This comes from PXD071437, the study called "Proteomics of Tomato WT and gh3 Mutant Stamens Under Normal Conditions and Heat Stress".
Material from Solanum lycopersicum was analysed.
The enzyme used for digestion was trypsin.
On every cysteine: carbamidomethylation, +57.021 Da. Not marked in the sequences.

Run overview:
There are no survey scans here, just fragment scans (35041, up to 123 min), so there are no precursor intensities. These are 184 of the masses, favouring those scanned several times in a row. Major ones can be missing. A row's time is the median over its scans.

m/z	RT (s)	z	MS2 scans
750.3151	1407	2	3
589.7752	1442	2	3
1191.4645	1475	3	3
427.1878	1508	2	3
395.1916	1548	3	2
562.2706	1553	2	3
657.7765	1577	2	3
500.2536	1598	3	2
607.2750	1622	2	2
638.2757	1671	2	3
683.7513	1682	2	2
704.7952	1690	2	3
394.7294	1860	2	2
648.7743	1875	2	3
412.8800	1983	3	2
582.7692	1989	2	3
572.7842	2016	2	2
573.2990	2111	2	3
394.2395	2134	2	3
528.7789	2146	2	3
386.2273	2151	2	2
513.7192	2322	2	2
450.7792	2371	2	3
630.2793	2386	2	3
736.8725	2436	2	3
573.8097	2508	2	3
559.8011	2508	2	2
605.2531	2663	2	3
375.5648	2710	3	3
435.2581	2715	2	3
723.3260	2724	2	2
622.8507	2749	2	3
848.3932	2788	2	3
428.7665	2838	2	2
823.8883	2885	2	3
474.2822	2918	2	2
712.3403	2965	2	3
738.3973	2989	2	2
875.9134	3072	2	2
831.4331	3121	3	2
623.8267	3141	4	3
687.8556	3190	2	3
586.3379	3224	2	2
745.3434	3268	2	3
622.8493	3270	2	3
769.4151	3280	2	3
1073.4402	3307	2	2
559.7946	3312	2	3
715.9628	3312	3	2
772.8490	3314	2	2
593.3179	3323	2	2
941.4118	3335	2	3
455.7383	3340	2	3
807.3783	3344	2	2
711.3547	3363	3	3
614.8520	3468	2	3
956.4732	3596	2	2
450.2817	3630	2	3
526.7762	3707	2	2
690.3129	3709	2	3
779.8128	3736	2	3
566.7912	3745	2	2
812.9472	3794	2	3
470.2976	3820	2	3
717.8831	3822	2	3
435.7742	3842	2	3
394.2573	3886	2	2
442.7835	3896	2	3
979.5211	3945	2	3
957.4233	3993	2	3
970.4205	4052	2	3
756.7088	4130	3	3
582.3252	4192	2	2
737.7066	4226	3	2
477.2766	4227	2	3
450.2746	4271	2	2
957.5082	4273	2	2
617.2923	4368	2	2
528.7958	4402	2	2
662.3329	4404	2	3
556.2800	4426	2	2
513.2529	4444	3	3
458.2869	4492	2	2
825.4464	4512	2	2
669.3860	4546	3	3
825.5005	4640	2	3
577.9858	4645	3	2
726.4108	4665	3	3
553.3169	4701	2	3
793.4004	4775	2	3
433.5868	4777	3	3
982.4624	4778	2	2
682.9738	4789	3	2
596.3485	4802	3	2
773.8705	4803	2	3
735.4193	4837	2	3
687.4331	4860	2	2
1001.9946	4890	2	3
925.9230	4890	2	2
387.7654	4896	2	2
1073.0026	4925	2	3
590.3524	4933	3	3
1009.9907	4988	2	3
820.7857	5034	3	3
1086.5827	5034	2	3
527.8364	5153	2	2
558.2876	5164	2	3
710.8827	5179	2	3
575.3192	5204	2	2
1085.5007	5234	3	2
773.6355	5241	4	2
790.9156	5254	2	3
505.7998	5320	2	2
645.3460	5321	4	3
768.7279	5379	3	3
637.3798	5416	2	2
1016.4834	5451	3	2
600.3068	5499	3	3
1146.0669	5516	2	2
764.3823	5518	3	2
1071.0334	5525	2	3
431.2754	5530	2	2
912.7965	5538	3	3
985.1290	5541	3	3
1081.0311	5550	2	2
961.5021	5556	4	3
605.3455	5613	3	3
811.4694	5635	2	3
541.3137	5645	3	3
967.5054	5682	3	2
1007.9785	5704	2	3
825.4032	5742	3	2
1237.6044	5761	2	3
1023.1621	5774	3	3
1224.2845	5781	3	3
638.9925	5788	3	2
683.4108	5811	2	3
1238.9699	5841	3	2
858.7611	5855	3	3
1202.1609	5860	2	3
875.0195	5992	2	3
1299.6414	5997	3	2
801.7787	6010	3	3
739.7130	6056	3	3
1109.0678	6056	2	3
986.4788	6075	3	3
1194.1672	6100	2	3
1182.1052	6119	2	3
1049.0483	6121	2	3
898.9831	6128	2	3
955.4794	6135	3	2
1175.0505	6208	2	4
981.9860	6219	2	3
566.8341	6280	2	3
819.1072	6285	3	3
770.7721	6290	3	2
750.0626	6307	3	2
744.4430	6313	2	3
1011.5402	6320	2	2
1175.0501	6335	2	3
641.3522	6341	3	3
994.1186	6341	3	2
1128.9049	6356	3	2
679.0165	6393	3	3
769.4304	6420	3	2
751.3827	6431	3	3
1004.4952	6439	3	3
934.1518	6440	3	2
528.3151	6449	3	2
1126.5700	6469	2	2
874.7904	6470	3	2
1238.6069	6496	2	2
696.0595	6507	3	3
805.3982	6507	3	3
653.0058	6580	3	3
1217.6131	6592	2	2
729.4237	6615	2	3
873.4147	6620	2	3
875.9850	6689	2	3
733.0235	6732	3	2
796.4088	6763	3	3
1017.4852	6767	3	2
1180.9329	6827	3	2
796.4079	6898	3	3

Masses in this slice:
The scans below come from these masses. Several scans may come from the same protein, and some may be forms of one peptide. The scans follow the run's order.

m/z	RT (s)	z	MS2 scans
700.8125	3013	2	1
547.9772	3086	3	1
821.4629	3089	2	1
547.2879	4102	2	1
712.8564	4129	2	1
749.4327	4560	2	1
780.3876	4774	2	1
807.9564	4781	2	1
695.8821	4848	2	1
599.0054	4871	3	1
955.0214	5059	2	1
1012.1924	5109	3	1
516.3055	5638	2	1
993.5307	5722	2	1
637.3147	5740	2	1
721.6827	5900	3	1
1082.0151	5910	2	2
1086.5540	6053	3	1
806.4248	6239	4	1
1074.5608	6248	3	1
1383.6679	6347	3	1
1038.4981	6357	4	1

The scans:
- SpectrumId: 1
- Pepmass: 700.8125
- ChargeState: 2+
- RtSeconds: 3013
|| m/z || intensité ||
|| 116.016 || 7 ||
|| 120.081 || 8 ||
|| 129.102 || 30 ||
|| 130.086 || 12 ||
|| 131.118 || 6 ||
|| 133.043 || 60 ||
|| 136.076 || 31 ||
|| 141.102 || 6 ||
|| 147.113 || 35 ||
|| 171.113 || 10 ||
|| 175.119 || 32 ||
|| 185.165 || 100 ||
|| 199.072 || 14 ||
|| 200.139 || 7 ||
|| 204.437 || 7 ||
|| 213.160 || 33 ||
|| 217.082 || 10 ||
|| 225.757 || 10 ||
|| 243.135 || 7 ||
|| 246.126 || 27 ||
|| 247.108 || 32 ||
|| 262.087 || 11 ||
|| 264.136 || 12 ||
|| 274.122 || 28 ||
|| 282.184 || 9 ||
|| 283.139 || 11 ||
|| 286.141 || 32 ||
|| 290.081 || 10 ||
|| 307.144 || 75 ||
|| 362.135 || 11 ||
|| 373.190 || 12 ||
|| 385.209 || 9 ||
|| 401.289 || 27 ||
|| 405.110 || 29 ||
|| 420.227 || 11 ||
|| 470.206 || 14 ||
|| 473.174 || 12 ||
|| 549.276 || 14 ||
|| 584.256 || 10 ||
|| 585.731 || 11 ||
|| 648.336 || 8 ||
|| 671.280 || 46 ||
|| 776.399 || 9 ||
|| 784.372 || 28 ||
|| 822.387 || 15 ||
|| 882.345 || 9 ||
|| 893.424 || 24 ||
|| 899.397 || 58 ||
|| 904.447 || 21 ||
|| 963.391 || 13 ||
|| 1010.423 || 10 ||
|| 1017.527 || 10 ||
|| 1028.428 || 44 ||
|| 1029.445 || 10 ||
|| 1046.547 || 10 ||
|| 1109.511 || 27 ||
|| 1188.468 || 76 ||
Explained peaks: 129.102 -> y1-H2O | 130.086 -> y1-NH3 | 133.043 -> imm. C(cam) | 136.076 -> imm. Y | 147.113 -> y1 | 185.165 -> a2 | 213.160 -> b2 | 246.126 -> int(LC-CO) | 262.087 -> int(CE-CO) | 274.122 -> int(LC) | 290.081 -> int(CE) | 307.144 -> y2 | 373.190 -> b3 | 405.110 -> int(CED) | 470.206 -> y3 | 584.256 -> y4 | 585.731 -> y9-H2O^2 | 671.280 -> y5 | 784.372 -> y6 | 899.397 -> y7 | 1010.423 -> y8-H2O | 1028.428 -> y8 | 1188.468 -> y9
Candidate: VLCEDLSNYCK (high)
Probable second peptide in the scan: GLDVIQQAQSGTGK (2+), giving 171.113 -> b2 | 286.141 -> b3 | 385.209 -> b4 | 648.336 -> y7 | 904.447 -> y9

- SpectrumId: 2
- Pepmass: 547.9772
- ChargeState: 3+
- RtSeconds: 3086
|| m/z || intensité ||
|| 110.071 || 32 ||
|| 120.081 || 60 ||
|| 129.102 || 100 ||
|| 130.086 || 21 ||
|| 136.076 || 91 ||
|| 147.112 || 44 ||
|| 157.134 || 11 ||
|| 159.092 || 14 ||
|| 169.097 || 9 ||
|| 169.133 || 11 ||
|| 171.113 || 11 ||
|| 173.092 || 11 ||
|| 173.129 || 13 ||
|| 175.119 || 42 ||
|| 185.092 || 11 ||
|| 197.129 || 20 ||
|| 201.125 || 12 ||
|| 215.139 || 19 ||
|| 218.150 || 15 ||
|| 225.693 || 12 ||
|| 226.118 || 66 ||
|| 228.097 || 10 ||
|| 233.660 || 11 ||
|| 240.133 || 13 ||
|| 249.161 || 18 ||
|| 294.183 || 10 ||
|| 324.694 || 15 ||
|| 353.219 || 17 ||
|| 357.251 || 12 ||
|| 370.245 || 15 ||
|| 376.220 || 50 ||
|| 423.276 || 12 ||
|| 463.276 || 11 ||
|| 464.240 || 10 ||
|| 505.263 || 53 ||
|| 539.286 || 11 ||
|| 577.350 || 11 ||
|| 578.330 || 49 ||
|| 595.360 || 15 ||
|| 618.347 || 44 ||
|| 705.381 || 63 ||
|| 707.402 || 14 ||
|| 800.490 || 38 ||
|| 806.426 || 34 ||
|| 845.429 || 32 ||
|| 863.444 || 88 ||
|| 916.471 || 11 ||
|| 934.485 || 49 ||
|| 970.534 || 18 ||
Explained peaks: 120.081 -> b2-H2O^2 | 129.102 -> y1-H2O | 130.086 -> y1-NH3 | 147.112 -> y1 | 173.092 -> int(TA) | 201.125 -> y2-NH3 | 218.150 -> y2 | 226.118 -> int(PQ) | 240.133 -> b2-NH3 | 353.219 -> b3-NH3 | 370.245 -> b3 | 376.220 -> y4 | 505.263 -> y5 | 577.350 -> b5-H2O | 578.330 -> b5-NH3 | 595.360 -> b5 | 618.347 -> y6 | 705.381 -> y7 | 806.426 -> y8 | 845.429 -> y9-H2O | 863.444 -> y9 | 916.471 -> y10-H2O | 934.485 -> y10
Candidate: QKLPQLAGTSIEGTAK (high)

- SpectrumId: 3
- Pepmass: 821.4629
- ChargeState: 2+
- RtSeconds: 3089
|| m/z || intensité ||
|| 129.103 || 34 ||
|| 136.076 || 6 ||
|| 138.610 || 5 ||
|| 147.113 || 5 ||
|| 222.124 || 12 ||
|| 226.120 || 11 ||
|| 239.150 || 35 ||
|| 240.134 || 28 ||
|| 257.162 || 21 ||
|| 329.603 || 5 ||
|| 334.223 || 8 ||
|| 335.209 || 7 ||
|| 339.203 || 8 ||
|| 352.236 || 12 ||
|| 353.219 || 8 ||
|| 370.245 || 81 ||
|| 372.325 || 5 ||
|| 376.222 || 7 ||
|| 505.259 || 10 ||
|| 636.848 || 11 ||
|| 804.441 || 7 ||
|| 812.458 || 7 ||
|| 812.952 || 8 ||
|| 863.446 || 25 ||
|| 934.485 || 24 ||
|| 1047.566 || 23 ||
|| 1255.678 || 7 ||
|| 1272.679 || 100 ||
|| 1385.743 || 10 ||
The same neutral mass as scan 2, in a different charge state and at about the same time. Shared peaks include scan 2's b3, y1, y4, y5, y9 and y10.
Explained peaks: 129.103 -> y1-H2O | 147.113 -> y1 | 226.120 -> int(PQ) | 239.150 -> b2-H2O | 240.134 -> b2-NH3 | 257.162 -> b2 | 339.203 -> int(LPQ) | 352.236 -> b3-H2O | 353.219 -> b3-NH3 | 370.245 -> b3 | 376.222 -> y4 | 505.259 -> y5 | 636.848 -> y13^2 | 812.458 -> precursor-H2O^2 | 812.952 -> precursor-NH3^2 | 863.446 -> y9 | 934.485 -> y10 | 1047.566 -> y11 | 1272.679 -> y13
Candidate: QKLPQLAGTSIEGTAK (high)

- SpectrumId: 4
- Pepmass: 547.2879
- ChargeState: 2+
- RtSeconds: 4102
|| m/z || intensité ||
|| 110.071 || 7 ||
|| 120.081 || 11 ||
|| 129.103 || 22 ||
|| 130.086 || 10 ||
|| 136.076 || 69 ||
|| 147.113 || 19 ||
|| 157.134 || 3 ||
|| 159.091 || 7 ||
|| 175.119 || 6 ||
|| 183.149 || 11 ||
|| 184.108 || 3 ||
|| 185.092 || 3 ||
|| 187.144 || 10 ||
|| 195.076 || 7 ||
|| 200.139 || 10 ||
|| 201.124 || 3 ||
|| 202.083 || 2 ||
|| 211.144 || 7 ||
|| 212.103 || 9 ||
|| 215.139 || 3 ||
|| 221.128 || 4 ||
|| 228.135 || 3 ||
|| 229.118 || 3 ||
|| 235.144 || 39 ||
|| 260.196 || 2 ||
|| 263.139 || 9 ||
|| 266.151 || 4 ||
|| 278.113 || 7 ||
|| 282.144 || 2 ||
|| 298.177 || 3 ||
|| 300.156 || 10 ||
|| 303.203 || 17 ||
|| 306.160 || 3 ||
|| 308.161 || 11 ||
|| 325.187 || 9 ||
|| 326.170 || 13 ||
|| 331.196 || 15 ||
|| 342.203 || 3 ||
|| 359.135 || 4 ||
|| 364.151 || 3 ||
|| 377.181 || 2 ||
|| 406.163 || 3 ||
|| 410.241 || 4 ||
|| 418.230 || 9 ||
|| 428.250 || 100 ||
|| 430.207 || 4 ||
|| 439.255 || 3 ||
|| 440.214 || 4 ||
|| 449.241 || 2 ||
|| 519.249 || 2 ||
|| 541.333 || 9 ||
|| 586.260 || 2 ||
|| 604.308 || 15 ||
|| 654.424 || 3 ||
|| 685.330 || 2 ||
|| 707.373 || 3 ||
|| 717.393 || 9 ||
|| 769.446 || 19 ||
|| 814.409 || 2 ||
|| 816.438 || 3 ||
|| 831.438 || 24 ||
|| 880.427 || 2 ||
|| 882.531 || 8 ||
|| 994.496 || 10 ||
Explained peaks: 129.103 -> y1-H2O | 130.086 -> y1-NH3 | 136.076 -> imm. Y | 147.113 -> y1 | 159.091 -> imm. W | 235.144 -> a2 | 263.139 -> b2 | 303.203 -> y3 | 359.135 -> int(WDG) | 377.181 -> b3 | 418.230 -> y4 | 604.308 -> y5 | 717.393 -> y6 | 814.409 -> y7-NH3 | 831.438 -> y7 | 994.496 -> y8
Candidate: VYNIWDGVK (high)
Probable second peptide in the scan: NPLDLLPPSK (2+), giving 212.103 -> b2 | 325.187 -> b3 | 331.196 -> y3 | 428.250 -> y4 | 440.214 -> b4 | 541.333 -> y5 | 769.446 -> y7 | 882.531 -> y8

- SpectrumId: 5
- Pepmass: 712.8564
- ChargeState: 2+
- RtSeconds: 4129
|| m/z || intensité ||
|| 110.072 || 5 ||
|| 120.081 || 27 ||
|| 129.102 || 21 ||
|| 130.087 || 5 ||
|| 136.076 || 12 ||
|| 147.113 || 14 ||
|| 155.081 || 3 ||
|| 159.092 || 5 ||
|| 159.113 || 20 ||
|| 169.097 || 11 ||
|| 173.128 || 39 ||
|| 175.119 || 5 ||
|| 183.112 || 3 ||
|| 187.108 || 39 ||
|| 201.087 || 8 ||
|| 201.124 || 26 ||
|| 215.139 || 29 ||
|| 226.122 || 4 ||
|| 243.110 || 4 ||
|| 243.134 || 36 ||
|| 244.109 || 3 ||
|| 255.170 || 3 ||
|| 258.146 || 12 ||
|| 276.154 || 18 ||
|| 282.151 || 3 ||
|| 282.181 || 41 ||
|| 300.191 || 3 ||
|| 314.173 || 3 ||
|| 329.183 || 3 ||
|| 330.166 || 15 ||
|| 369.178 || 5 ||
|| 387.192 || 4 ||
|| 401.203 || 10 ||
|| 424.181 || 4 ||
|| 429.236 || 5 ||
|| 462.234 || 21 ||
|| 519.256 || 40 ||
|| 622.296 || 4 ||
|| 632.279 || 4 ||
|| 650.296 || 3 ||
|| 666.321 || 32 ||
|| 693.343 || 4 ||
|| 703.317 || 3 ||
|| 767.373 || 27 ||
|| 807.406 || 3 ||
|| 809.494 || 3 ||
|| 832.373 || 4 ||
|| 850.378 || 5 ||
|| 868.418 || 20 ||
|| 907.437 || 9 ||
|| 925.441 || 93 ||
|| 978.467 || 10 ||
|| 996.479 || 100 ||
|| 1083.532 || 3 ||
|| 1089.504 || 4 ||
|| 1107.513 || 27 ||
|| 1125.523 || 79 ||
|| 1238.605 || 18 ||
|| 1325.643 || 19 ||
Explained peaks: 120.081 -> imm. F | 129.102 -> y1-H2O | 130.087 -> y1-NH3 | 147.113 -> y1 | 159.092 -> imm. W | 159.113 -> a2 | 169.097 -> b2-H2O | 173.128 -> int(SI-CO) | 183.112 -> int(SI-H2O) | 187.108 -> b2 | 201.087 -> int(EA) | 201.124 -> int(SI) | 215.139 -> int(IE-CO) | 243.134 -> int(IE) | 244.109 -> int(GW) | 258.146 -> y2-H2O | 276.154 -> y2 | 282.181 -> b3-H2O | 300.191 -> b3 | 314.173 -> int(IEA) | 330.166 -> int(SIE) | 401.203 -> int(SIEA) | 429.236 -> b4 | 462.234 -> y3 | 519.256 -> y4 | 666.321 -> y5 | 767.373 -> y6 | 868.418 -> y7 | 907.437 -> y8-H2O | 925.441 -> y8 | 978.467 -> y9-H2O | 996.479 -> y9 | 1107.513 -> y10-H2O | 1125.523 -> y10 | 1238.605 -> y11 | 1325.643 -> y12
Candidate: VSIEAGTTFGWEK (high)

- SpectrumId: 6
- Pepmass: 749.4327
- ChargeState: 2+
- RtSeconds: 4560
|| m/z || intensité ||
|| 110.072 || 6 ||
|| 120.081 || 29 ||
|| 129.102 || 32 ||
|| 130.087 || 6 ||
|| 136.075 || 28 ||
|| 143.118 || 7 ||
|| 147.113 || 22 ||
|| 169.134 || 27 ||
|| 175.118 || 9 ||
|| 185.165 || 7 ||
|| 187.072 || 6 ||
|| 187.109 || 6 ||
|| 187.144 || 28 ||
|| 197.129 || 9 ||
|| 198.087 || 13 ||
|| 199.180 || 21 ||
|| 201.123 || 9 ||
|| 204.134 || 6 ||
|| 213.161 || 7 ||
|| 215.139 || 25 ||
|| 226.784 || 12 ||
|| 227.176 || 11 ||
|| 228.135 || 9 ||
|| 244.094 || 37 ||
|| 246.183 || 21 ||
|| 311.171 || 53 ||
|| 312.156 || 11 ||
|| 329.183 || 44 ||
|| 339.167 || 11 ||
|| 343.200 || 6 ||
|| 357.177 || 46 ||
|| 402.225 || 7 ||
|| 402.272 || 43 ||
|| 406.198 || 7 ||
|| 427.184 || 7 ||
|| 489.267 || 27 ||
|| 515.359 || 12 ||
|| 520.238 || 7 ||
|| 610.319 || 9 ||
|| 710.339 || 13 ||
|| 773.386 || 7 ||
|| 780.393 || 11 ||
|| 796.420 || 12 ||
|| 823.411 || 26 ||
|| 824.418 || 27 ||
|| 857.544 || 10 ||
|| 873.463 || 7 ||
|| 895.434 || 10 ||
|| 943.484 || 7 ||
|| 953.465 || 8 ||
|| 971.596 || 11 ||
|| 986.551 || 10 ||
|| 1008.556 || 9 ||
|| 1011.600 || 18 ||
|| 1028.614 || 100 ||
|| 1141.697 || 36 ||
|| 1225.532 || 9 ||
Explained peaks: 129.102 -> y1-H2O | 130.087 -> y1-NH3 | 147.113 -> y1 | 187.072 -> b2 | 228.135 -> int(GGL) | 244.094 -> b3 | 246.183 -> y2 | 329.183 -> a4 | 339.167 -> b4-H2O | 343.200 -> int(TQL) | 357.177 -> b4 | 402.272 -> y4 | 515.359 -> y5 | 857.544 -> y8 | 971.596 -> y9 | 1011.600 -> y10-NH3 | 1028.614 -> y10 | 1141.697 -> y11
Candidate: EGGLIGNTQLIGVVK (high)

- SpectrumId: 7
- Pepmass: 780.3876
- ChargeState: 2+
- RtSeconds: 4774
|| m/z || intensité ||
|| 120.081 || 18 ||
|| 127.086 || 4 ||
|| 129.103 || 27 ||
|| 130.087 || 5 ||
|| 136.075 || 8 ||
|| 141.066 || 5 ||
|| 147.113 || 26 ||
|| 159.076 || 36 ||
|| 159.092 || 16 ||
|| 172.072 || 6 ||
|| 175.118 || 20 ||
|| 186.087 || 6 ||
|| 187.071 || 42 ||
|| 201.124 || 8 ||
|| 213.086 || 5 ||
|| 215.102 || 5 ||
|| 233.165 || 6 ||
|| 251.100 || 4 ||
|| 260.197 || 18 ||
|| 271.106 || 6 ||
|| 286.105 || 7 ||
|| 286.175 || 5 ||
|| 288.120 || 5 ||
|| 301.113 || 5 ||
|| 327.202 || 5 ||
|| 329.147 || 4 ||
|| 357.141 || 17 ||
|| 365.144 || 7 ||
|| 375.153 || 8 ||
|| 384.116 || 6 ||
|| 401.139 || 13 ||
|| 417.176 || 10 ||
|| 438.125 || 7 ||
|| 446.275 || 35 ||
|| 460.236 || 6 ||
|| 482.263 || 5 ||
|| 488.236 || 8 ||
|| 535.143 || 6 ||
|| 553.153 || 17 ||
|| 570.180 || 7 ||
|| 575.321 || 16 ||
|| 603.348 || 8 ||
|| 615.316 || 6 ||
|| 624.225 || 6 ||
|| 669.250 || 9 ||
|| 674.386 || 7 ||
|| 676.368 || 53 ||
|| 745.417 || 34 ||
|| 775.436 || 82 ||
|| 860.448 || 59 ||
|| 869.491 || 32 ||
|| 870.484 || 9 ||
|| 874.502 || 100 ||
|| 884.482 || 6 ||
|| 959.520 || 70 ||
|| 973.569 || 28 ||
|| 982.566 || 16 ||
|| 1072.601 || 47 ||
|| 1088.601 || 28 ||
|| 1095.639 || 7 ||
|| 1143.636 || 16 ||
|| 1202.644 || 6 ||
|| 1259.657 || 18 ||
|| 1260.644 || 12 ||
Explained peaks: 129.103 -> y1-H2O | 130.087 -> y1-NH3 | 147.113 -> y1 | 159.076 -> a2 | 159.092 -> imm. W | 172.072 -> int(NG) | 186.087 -> int(AN) | 187.071 -> b2 | 201.124 -> int(VT) | 215.102 -> int(DV) | 260.197 -> y2 | 301.113 -> b3 | 329.147 -> int(NDV) | 401.139 -> int(NGND) | 417.176 -> int(TEW) | 446.275 -> y3 | 570.180 -> b6-NH3 | 575.321 -> y4 | 669.250 -> b7-NH3 | 676.368 -> y5 | 775.436 -> y6 | 874.502 -> y7 | 973.569 -> y8 | 1088.601 -> y9 | 1202.644 -> y10 | 1259.657 -> y11
Candidate: DANGNDVVVTEWLK (high)

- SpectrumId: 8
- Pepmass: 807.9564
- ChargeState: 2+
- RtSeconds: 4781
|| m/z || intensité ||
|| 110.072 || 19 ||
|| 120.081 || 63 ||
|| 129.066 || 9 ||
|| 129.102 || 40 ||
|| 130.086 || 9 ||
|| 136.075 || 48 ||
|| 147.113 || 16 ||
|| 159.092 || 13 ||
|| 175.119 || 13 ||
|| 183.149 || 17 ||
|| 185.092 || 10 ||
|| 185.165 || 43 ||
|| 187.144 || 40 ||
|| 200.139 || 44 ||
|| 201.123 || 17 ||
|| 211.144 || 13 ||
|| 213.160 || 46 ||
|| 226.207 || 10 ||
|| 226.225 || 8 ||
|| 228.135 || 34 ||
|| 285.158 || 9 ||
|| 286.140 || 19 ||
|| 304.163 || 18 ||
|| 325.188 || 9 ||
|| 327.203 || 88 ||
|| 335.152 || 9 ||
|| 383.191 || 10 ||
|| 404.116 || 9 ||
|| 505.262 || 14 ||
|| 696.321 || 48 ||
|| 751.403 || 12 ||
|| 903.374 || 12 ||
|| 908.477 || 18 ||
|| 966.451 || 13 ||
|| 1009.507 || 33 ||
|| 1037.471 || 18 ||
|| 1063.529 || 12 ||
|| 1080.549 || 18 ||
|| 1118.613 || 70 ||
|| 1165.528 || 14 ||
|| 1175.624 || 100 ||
Explained peaks: 129.102 -> y1-H2O | 130.086 -> y1-NH3 | 147.113 -> y1 | 183.149 -> int(PL-CO) | 185.165 -> a2 | 200.139 -> int(LN-CO) | 201.123 -> int(IS) | 211.144 -> int(PL) | 213.160 -> b2 | 228.135 -> int(LN) | 285.158 -> int(NIG) | 327.203 -> b3 | 696.321 -> y7 | 908.477 -> y9 | 1118.613 -> y11 | 1175.624 -> y12
Candidate: VLNIGPLVISSSSSNK (fairly high)

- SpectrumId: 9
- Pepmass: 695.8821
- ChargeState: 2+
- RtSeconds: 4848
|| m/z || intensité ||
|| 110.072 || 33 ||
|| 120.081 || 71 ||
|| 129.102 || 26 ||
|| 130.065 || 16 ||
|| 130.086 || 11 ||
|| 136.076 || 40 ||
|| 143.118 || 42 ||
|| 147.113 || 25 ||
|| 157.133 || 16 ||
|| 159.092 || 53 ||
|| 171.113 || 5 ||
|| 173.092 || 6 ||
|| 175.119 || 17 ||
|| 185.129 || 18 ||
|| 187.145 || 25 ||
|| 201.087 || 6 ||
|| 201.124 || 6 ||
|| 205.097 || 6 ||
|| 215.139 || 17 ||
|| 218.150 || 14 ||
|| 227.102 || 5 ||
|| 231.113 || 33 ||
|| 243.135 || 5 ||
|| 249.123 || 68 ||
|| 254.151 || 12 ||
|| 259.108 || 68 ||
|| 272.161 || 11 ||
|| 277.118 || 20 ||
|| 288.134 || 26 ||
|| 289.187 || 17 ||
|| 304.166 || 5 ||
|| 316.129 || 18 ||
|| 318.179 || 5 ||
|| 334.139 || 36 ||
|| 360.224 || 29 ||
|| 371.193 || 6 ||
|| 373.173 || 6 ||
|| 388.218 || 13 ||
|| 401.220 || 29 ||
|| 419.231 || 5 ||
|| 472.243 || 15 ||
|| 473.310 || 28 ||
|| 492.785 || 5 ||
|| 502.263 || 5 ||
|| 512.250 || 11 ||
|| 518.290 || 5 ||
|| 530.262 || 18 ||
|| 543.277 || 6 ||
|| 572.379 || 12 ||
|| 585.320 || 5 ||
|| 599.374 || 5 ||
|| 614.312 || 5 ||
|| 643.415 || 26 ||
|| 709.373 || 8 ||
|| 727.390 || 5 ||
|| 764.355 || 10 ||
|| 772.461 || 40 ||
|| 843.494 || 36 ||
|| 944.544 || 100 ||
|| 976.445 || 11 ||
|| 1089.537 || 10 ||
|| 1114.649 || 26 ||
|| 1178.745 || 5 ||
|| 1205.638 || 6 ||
Explained peaks: 120.081 -> imm. F | 129.102 -> y1-H2O | 130.086 -> y1-NH3 | 143.118 -> int(GI-CO) | 147.113 -> y1 | 157.133 -> int(IA-CO) | 171.113 -> int(GI) | 173.092 -> int(TA) | 185.129 -> int(IA) | 187.145 -> int(IT-CO) | 201.087 -> int(AE) | 201.124 -> y2-NH3 | 205.097 -> int(FG) | 215.139 -> int(IT) | 218.150 -> y2 | 249.123 -> a2 | 259.108 -> b2-H2O | 272.161 -> y3-NH3 | 277.118 -> b2 | 289.187 -> y3 | 316.129 -> b3-H2O | 318.179 -> int(FGI) | 334.139 -> b3 | 360.224 -> y4 | 371.193 -> int(AEAV) | 373.173 -> int(TAEA) | 419.231 -> int(FGIT) | 473.310 -> y5 | 530.262 -> b5-H2O | 572.379 -> y6 | 643.415 -> y7 | 772.461 -> y8 | 843.494 -> y9 | 944.544 -> y10 | 1114.649 -> y12
Candidate: EFGITAEAVIAAAK (high)

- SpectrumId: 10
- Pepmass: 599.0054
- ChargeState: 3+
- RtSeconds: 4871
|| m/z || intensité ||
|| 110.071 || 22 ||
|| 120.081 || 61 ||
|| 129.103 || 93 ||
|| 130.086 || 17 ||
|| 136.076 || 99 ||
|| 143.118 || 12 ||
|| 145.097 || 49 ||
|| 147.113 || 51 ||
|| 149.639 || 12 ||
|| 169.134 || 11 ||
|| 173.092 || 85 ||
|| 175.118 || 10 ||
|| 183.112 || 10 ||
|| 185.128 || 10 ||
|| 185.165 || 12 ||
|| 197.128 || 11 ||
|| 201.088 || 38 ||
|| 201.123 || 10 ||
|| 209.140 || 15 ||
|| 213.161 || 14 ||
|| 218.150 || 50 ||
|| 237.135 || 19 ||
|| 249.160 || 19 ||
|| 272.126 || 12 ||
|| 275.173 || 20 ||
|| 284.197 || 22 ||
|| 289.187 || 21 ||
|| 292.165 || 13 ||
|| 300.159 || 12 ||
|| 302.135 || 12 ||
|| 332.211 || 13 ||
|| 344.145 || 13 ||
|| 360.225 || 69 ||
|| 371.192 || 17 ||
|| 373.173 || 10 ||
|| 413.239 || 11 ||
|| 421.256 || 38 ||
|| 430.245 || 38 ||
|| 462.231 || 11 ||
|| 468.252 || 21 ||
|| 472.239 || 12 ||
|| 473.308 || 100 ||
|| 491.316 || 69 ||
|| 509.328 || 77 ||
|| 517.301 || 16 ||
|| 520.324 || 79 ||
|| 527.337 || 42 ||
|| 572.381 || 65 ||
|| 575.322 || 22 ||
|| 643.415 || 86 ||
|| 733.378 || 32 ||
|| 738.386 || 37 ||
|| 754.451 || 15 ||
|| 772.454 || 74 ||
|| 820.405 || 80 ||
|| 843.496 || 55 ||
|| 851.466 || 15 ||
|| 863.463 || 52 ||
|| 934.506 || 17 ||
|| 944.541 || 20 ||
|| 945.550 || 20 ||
Against scan 9, this peptide measures about 404.24 Da heavier. The peaks in common include scan 9's y3, y4, y5, y6, y7, y8, y9 and y10. Shifted by that mass: scan 9's b3 to 738.386 (b6 here).
Explained peaks: 120.081 -> imm. F | 129.103 -> y1-H2O | 130.086 -> y1-NH3 | 136.076 -> imm. Y | 145.097 -> y3^2 | 147.113 -> y1 | 173.092 -> int(TA) | 185.128 -> int(IA) | 185.165 -> int(VI-CO) | 201.088 -> int(AE) | 201.123 -> y2-NH3 | 213.161 -> int(VI) | 218.150 -> y2 | 249.160 -> a2 | 272.126 -> int(AEA) | 284.197 -> int(AVI) | 289.187 -> y3 | 292.165 -> int(YK) | 302.135 -> int(TAE) | 360.225 -> y4 | 371.192 -> int(AEAV) | 373.173 -> int(TAEA) | 413.239 -> int(EAVI) | 468.252 -> b8-NH3^2 | 473.308 -> y5 | 572.381 -> y6 | 643.415 -> y7 | 738.386 -> b6 | 754.451 -> y8-H2O | 772.454 -> y8 | 843.496 -> y9 | 851.466 -> b7 | 934.506 -> b8-H2O | 944.541 -> y10 | 945.550 -> y10 isotope
Candidate: IYKEFGITAEAVIAAAK (high)

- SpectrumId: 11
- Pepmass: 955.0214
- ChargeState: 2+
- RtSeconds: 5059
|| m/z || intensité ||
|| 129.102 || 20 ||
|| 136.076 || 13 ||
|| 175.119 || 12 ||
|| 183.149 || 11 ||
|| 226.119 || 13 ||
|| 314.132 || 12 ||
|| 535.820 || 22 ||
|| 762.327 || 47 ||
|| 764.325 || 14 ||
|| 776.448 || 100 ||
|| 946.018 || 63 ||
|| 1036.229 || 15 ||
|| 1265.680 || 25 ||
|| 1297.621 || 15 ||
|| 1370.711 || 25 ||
Explained peaks: -
Candidate: none found

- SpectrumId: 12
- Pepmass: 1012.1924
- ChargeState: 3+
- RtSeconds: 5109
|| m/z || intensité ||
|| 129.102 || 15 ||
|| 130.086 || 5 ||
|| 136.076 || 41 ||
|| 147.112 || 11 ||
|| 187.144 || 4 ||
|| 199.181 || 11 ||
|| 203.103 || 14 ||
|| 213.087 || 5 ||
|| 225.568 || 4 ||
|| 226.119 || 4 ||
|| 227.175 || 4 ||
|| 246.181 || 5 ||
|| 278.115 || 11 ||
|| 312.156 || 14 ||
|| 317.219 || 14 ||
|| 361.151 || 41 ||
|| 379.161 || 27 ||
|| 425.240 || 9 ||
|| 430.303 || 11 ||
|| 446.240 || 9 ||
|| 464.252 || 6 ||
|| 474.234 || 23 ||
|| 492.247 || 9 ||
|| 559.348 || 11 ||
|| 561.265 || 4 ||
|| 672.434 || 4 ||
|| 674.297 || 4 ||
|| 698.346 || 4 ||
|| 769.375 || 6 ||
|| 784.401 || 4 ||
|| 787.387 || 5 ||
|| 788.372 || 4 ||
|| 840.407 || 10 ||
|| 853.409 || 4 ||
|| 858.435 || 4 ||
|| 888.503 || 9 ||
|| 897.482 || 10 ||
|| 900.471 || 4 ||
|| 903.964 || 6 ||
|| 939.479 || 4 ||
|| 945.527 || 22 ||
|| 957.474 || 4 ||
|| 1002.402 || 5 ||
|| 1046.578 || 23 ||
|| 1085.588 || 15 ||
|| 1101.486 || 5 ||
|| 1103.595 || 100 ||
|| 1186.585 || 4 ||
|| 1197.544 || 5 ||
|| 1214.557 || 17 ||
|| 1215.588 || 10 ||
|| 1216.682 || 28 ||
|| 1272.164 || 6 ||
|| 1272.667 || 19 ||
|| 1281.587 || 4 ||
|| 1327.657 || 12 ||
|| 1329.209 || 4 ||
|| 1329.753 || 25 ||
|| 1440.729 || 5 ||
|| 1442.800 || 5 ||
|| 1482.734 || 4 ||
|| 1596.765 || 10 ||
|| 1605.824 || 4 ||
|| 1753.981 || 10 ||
Explained peaks: 129.102 -> y1-H2O | 130.086 -> y1-NH3 | 136.076 -> imm. Y | 147.112 -> y1 | 199.181 -> int(IL-CO) | 213.087 -> int(PD) | 227.175 -> int(IL) | 246.181 -> y2 | 278.115 -> b3 | 312.156 -> int(PDV) | 317.219 -> y3 | 361.151 -> b4-H2O | 379.161 -> b4 | 425.240 -> int(PDVI) | 430.303 -> y4 | 464.252 -> a5 | 474.234 -> b5-H2O | 492.247 -> b5 | 559.348 -> y5 | 561.265 -> b6-H2O | 672.434 -> y6 | 853.409 -> b17^2 | 888.503 -> y8 | 945.527 -> y9 | 957.474 -> b19-H2O^2 | 1046.578 -> y10 | 1085.588 -> y11-H2O | 1103.595 -> y11 | 1216.682 -> y12 | 1272.164 -> y25^2 | 1281.587 -> b13 | 1329.753 -> y13 | 1753.981 -> y17
Candidate: GGYTISDNSSGNKPDVILIGTGSELEIAVK (high)

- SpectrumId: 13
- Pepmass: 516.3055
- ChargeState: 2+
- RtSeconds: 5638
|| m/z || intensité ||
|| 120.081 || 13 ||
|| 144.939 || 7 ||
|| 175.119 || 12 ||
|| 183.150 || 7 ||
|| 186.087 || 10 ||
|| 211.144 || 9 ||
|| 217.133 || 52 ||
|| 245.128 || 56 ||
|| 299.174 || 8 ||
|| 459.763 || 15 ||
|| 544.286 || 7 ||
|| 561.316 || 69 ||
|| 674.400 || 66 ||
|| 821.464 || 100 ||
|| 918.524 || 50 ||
Explained peaks: 120.081 -> imm. F | 175.119 -> y1 | 183.150 -> a2 | 211.144 -> b2 | 217.133 -> int(PF-CO) | 245.128 -> int(PF) | 459.763 -> y7^2 | 544.286 -> y4-NH3 | 561.316 -> y4 | 674.400 -> y5 | 821.464 -> y6 | 918.524 -> y7
Candidate: IPFIWSLR (high)

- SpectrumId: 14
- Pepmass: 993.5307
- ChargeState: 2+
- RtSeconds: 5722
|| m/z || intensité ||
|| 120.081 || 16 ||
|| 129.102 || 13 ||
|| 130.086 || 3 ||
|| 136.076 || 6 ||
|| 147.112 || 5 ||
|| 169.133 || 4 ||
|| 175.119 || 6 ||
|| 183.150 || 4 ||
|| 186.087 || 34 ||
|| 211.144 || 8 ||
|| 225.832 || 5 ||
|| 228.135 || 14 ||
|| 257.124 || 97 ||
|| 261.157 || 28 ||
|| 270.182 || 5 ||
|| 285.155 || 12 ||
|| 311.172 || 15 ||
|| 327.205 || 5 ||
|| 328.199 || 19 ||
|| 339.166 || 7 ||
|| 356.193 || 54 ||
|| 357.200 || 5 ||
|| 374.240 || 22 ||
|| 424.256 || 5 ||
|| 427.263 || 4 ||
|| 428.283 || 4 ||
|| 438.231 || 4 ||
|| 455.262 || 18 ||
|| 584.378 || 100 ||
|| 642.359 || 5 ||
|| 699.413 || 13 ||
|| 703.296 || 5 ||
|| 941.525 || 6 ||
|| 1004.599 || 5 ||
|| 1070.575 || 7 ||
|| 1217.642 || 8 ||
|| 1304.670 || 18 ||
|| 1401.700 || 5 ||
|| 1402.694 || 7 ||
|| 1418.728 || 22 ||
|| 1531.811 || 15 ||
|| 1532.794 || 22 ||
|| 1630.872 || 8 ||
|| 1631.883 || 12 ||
Explained peaks: 120.081 -> imm. F | 129.102 -> y1-H2O | 130.086 -> y1-NH3 | 147.112 -> y1 | 183.150 -> int(PI-CO) | 186.087 -> b2 | 211.144 -> int(PI) | 228.135 -> int(LN) | 257.124 -> b3 | 261.157 -> y2 | 270.182 -> int(AVV) | 285.155 -> int(NAV) | 327.205 -> int(VLN) | 328.199 -> a4 | 339.166 -> b4-NH3 | 356.193 -> b4 | 374.240 -> y3 | 438.231 -> b5-NH3 | 455.262 -> b5 | 584.378 -> y5 | 699.413 -> y6 | 941.525 -> y8 | 1070.575 -> y9 | 1217.642 -> y10 | 1304.670 -> y11 | 1401.700 -> y12-NH3 | 1402.694 -> b13 | 1418.728 -> y12 | 1531.811 -> y13 | 1630.872 -> y14 | 1631.883 -> y14 isotope
Candidate: ANAVVLNSFEELDPIINK (high)

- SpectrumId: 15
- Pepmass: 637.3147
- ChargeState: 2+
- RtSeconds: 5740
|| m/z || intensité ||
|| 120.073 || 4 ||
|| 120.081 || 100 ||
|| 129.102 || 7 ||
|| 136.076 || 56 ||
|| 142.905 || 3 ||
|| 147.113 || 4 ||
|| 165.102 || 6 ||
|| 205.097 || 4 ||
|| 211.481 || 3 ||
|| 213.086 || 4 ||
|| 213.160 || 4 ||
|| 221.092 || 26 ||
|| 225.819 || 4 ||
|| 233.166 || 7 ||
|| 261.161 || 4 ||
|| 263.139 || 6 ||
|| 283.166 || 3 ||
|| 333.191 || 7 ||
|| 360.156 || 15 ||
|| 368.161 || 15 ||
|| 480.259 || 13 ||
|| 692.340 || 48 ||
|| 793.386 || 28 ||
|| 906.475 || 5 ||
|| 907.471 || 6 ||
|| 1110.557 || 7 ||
Explained peaks: -
Candidate: unassigned

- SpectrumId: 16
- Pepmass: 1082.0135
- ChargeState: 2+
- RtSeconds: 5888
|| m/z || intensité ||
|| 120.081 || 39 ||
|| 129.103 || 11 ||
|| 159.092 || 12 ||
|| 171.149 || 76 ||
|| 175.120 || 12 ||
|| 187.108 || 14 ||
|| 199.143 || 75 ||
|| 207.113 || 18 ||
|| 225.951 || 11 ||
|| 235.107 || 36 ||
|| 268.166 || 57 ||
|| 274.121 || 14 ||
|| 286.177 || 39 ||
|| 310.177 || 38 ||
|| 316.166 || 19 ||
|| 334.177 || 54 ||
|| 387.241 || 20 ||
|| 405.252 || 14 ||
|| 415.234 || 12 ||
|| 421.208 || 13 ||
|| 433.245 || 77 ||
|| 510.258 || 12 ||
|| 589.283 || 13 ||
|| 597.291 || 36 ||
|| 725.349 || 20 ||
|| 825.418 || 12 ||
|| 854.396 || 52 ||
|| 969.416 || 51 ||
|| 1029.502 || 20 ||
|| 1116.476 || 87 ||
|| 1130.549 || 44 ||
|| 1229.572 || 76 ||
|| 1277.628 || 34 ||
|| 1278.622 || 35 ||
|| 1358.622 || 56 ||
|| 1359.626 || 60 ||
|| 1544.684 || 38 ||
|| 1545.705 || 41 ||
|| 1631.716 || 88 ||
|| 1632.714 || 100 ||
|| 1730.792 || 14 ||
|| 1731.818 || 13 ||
Explained peaks: 120.081 -> imm. F | 129.103 -> y1-H2O | 159.092 -> imm. W | 171.149 -> a2 | 187.108 -> int(VS) | 199.143 -> b2 | 207.113 -> int(SF-CO) | 235.107 -> int(SF) | 268.166 -> b3-H2O | 274.121 -> int(SW) | 286.177 -> b3 | 310.177 -> y2 | 316.166 -> int(VSF-H2O) | 334.177 -> int(VSF) | 405.252 -> a4 | 415.234 -> b4-H2O | 421.208 -> y3-H2O | 433.245 -> b4 | 510.258 -> y4 | 597.291 -> y5 | 725.349 -> y6 | 854.396 -> y7 | 969.416 -> y8 | 1116.476 -> y9 | 1229.572 -> y10 | 1358.622 -> y11 | 1359.626 -> y11 isotope | 1544.684 -> y12 | 1631.716 -> y13 | 1632.714 -> y13 isotope | 1730.792 -> y14
Candidate: VVSFVSWELFDEQSAEYK (high)

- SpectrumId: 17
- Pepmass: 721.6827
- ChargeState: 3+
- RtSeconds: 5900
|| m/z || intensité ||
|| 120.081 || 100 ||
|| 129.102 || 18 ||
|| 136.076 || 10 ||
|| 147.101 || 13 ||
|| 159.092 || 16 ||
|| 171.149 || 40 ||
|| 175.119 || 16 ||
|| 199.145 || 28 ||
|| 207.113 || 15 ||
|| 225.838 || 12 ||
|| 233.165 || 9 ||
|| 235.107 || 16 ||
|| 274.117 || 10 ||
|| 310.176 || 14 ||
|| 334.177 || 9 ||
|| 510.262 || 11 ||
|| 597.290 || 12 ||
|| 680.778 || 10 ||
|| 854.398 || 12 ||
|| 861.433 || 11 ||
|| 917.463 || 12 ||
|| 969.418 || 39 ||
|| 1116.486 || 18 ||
The same neutral mass as scan 16, at another charge and at about the same time. Recurring here: that scan's b2, y2, y4, y5, y7, y8 and y9.
Explained peaks: 120.081 -> imm. F | 129.102 -> y1-H2O | 136.076 -> imm. Y | 159.092 -> imm. W | 171.149 -> a2 | 199.145 -> b2 | 207.113 -> int(SF-CO) | 235.107 -> int(SF) | 274.117 -> int(SW) | 310.176 -> y2 | 334.177 -> int(VSF) | 510.262 -> y4 | 597.290 -> y5 | 854.398 -> y7 | 969.418 -> y8 | 1116.486 -> y9
Candidate: VVSFVSWELFDEQSAEYK (fairly high)

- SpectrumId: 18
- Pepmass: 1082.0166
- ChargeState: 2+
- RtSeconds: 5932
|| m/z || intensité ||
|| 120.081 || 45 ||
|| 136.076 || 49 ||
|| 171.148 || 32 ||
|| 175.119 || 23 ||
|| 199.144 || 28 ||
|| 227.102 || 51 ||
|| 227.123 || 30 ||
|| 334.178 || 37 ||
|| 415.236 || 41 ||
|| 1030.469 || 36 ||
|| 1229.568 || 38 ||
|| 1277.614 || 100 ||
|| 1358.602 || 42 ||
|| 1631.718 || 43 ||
Same precursor as scan 16. The peaks in common include that scan's b2, y10, y11 and y13.
Explained peaks: 120.081 -> imm. F | 136.076 -> imm. Y | 171.148 -> a2 | 199.144 -> b2 | 334.178 -> int(VSF) | 415.236 -> b4-H2O | 1229.568 -> y10 | 1358.602 -> y11 | 1631.718 -> y13
Candidate: VVSFVSWELFDEQSAEYK (low)

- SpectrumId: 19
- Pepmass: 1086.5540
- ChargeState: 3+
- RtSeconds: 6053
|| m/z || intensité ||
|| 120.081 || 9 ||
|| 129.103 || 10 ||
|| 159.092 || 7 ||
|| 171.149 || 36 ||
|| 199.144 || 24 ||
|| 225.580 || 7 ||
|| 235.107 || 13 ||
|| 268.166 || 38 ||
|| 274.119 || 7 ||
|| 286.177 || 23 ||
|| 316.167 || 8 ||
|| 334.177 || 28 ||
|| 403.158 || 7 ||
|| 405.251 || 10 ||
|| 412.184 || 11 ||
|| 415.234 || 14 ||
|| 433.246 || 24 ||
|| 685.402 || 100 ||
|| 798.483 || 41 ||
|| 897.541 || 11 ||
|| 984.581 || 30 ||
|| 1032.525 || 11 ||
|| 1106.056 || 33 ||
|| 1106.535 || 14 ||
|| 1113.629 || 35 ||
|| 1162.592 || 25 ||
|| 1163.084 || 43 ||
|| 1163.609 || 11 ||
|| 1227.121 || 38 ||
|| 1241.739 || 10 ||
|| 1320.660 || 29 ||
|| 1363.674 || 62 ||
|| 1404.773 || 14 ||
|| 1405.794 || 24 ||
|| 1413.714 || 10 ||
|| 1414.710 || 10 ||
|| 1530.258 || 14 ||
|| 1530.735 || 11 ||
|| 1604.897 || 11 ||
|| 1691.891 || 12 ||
Compared with scan 17, the neutral mass is about 1094.61 Da heavier. Shared peaks include scan 17's b2. Shifted by that mass: that scan's y2 to 1404.773 (y13 here), y5 to 1691.891 (y16 here).
Explained peaks: 120.081 -> imm. F | 159.092 -> imm. W | 171.149 -> a2 | 199.144 -> b2 | 235.107 -> int(SF) | 268.166 -> b3-H2O | 274.119 -> int(SW) | 286.177 -> b3 | 316.167 -> int(VSF-H2O) | 334.177 -> int(VSF) | 405.251 -> a4 | 415.234 -> b4-H2O | 433.246 -> b4 | 685.402 -> y7 | 798.483 -> y8 | 897.541 -> y9 | 984.581 -> y10 | 1032.525 -> y19^2 | 1106.056 -> y20^2 | 1113.629 -> y11 | 1162.592 -> y21^2 | 1163.084 -> y21^2 isotope | 1227.121 -> y22^2 | 1241.739 -> y12 | 1363.674 -> y24^2 | 1404.773 -> y13 | 1530.258 -> y27^2 | 1691.891 -> y16
Candidate: VVSFVSWELFDEQSAEYKESVLPAAVTAR (high)

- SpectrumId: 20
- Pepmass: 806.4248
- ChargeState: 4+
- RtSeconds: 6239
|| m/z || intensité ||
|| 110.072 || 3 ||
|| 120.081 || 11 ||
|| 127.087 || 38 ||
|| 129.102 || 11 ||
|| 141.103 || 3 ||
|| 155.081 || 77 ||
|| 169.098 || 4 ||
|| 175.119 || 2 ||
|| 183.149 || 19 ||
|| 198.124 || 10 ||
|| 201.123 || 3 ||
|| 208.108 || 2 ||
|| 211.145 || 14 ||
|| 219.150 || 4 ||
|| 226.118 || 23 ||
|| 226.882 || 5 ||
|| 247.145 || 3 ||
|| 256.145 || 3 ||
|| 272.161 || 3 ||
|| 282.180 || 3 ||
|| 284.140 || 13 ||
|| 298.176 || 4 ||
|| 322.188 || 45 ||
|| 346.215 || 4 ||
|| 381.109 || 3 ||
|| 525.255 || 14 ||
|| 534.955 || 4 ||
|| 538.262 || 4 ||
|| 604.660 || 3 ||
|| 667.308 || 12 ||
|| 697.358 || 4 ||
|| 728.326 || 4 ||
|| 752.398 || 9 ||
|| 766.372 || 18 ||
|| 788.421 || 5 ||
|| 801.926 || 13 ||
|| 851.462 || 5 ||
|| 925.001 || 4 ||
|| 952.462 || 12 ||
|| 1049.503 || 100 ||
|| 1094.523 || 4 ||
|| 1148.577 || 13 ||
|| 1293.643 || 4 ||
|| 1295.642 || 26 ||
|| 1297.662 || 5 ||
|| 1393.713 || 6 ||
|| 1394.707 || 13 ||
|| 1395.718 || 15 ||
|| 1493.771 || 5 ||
Explained peaks: 110.072 -> imm. H | 120.081 -> imm. F | 127.087 -> a2 | 141.103 -> int(PA-CO) | 155.081 -> b2 | 169.098 -> int(PA) | 175.119 -> y1 | 183.149 -> int(PL-CO) | 198.124 -> a3 | 201.123 -> int(LS) | 208.108 -> b3-H2O | 211.145 -> int(PL) | 219.150 -> int(VF-CO) | 226.118 -> b3 | 247.145 -> int(VF) | 256.145 -> int(PW-CO) | 272.161 -> int(SLA) | 282.180 -> int(APL) | 284.140 -> int(PW) | 298.176 -> int(PLS) | 322.188 -> y2 | 346.215 -> int(VVF) | 525.255 -> y8^2 | 538.262 -> y4 | 667.308 -> y5 | 728.326 -> int(PWVETD) | 766.372 -> y6 | 1049.503 -> y8 | 1148.577 -> y9 | 1293.643 -> y23^2 | 1295.642 -> y10 | 1393.713 -> y25^2 | 1394.707 -> y11 | 1395.718 -> y11 isotope | 1493.771 -> y12
Candidate: GPAPLSLALAHADVDDGKVVFVPWVETDFR via the M+1 peak (high)

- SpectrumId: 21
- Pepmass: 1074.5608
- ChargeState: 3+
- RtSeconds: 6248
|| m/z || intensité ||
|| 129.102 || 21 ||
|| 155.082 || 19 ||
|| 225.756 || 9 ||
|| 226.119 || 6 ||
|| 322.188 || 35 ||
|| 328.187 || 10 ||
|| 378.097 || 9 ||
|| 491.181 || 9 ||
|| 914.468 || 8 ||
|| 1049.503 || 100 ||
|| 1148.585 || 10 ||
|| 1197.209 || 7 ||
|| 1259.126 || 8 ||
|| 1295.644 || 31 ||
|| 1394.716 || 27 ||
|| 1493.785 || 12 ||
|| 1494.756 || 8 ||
Explained peaks: 155.082 -> b2 | 226.119 -> b3 | 322.188 -> y2 | 1049.503 -> y8 | 1148.585 -> y9 | 1295.644 -> y10 | 1394.716 -> y11 | 1493.785 -> y12
Candidate: GPAPLSLALAHADVDDGKVVFVPWVETDFR (fairly high)

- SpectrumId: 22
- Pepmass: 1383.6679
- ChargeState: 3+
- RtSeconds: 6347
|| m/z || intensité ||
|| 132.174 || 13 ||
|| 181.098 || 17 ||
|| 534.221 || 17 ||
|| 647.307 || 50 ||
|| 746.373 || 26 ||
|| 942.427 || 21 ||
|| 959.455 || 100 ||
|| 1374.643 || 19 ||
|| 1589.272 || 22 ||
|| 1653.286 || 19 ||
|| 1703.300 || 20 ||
Explained peaks: 534.221 -> b5 | 647.307 -> b6 | 746.373 -> b7 | 942.427 -> y8-NH3 | 959.455 -> y8 | 1374.643 -> y12
Candidate: GDPTYLVVENDGTLATYGINAVCTHLGCVVPWNTAENK (low)

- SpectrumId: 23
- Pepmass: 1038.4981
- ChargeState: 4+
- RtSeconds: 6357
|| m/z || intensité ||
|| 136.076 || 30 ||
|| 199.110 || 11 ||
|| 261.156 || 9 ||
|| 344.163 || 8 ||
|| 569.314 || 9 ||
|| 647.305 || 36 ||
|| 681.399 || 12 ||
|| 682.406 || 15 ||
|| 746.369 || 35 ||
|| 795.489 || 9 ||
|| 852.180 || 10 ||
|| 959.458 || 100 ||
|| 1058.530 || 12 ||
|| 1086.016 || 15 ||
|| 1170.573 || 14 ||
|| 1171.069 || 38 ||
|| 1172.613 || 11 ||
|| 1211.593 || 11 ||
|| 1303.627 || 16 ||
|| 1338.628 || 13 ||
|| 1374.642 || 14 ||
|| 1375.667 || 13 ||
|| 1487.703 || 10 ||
Explained peaks: 136.076 -> imm. Y | 261.156 -> y2 | 647.305 -> b6 | 746.369 -> b7 | 959.458 -> y8 | 1058.530 -> y9 | 1086.016 -> y19^2 | 1171.069 -> y21^2 | 1338.628 -> y24^2 | 1374.642 -> y12 | 1487.703 -> y13
Candidate: GDPTYLVVENDGTLATYGIN(deam)AVCTHLGCVVPWNTAENK via the M+1 peak (low); alternatively GDPTYLVVENDGTLATYGINAVCTHLGCVVPWNTAENK via the M+2 peak (very low)
The 1 Da shift has two readings: isotope or deamidation.

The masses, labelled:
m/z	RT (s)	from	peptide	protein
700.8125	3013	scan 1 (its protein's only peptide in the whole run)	VLCEDLSNYCK	DUF3456 domain-containing protein (A0A3Q7GCI8) (rests on one peptide)
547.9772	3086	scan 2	QKLPQLAGTSIEGTAK	transketolase (A0A3Q7HEZ3)
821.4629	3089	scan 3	QKLPQLAGTSIEGTAK	transketolase (A0A3Q7HEZ3)
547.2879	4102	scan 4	VYNIWDGVK	Glycosyltransferase (A0A3Q7IMM2)
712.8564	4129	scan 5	VSIEAGTTFGWEK	transketolase (A0A3Q7HEZ3)
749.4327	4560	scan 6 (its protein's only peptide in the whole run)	EGGLIGNTQLIGVVK	Protein ECERIFERUM 26-like (A0A3Q7IA36) (rests on one peptide)
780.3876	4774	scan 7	DANGNDVVVTEWLK	plastoquinol--plastocyanin reductase (A0A3Q7J1M0)
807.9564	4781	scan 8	VLNIGPLVISSSSSNK	Glycosyltransferase (A0A3Q7IMM2)
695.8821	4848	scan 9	EFGITAEAVIAAAK	transketolase (A0A3Q7HEZ3)
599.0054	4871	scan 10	IYKEFGITAEAVIAAAK	transketolase (A0A3Q7HEZ3)
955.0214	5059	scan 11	unassigned	-
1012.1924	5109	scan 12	GGYTISDNSSGNKPDVILIGTGSELEIAVK	transketolase (A0A3Q7HEZ3)
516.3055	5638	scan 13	IPFIWSLR	Glycosyltransferase (A0A3Q7IMM2)
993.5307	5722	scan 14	ANAVVLNSFEELDPIINK	Glycosyltransferase (A0A3Q7IMM2)
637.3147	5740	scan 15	unassigned	-
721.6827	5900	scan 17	VVSFVSWELFDEQSAEYK	transketolase (A0A3Q7HEZ3)
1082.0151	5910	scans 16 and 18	VVSFVSWELFDEQSAEYK	transketolase (A0A3Q7HEZ3)
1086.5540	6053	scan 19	VVSFVSWELFDEQSAEYKESVLPAAVTAR	transketolase (A0A3Q7HEZ3)
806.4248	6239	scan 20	GPAPLSLALAHADVDDGKVVFVPWVETDFR via the M+1 peak	plastoquinol--plastocyanin reductase (A0A3Q7J1M0)
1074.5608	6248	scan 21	GPAPLSLALAHADVDDGKVVFVPWVETDFR	plastoquinol--plastocyanin reductase (A0A3Q7J1M0)
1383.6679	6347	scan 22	GDPTYLVVENDGTLATYGINAVCTHLGCVVPWNTAENK (uncertain)	plastoquinol--plastocyanin reductase (A0A3Q7J1M0), if the peptide is right
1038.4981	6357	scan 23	GDPTYLVVENDGTLATYGIN(deam)AVCTHLGCVVPWNTAENK via the M+1 peak (uncertain)	plastoquinol--plastocyanin reductase (A0A3Q7J1M0)

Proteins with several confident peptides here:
- Scans 2, 3, 5, 9, 10, 12, 16, 17 and 19: 7 peptides of transketolase (LOC101265735, A0A3Q7HEZ3). These scans cover residues 604-649, 663-704 and 727-743 of its 746 residues. Scan 18 may belong here too.
- Scans 4, 8, 13 and 14: 4 peptides of Glycosyltransferase (LOC101260093, A0A3Q7IMM2). These scans cover residues 63-71, 201-218, 227-242 and 291-298 of its 447 residues.
- Scans 7, 20, 21 and 23: 3 peptides of plastoquinol--plastocyanin reductase (LOC101243864, A0A3Q7J1M0). These scans cover residues 110-123, 138-175 and 194-223 of its 231 residues. Scan 22 may belong here too.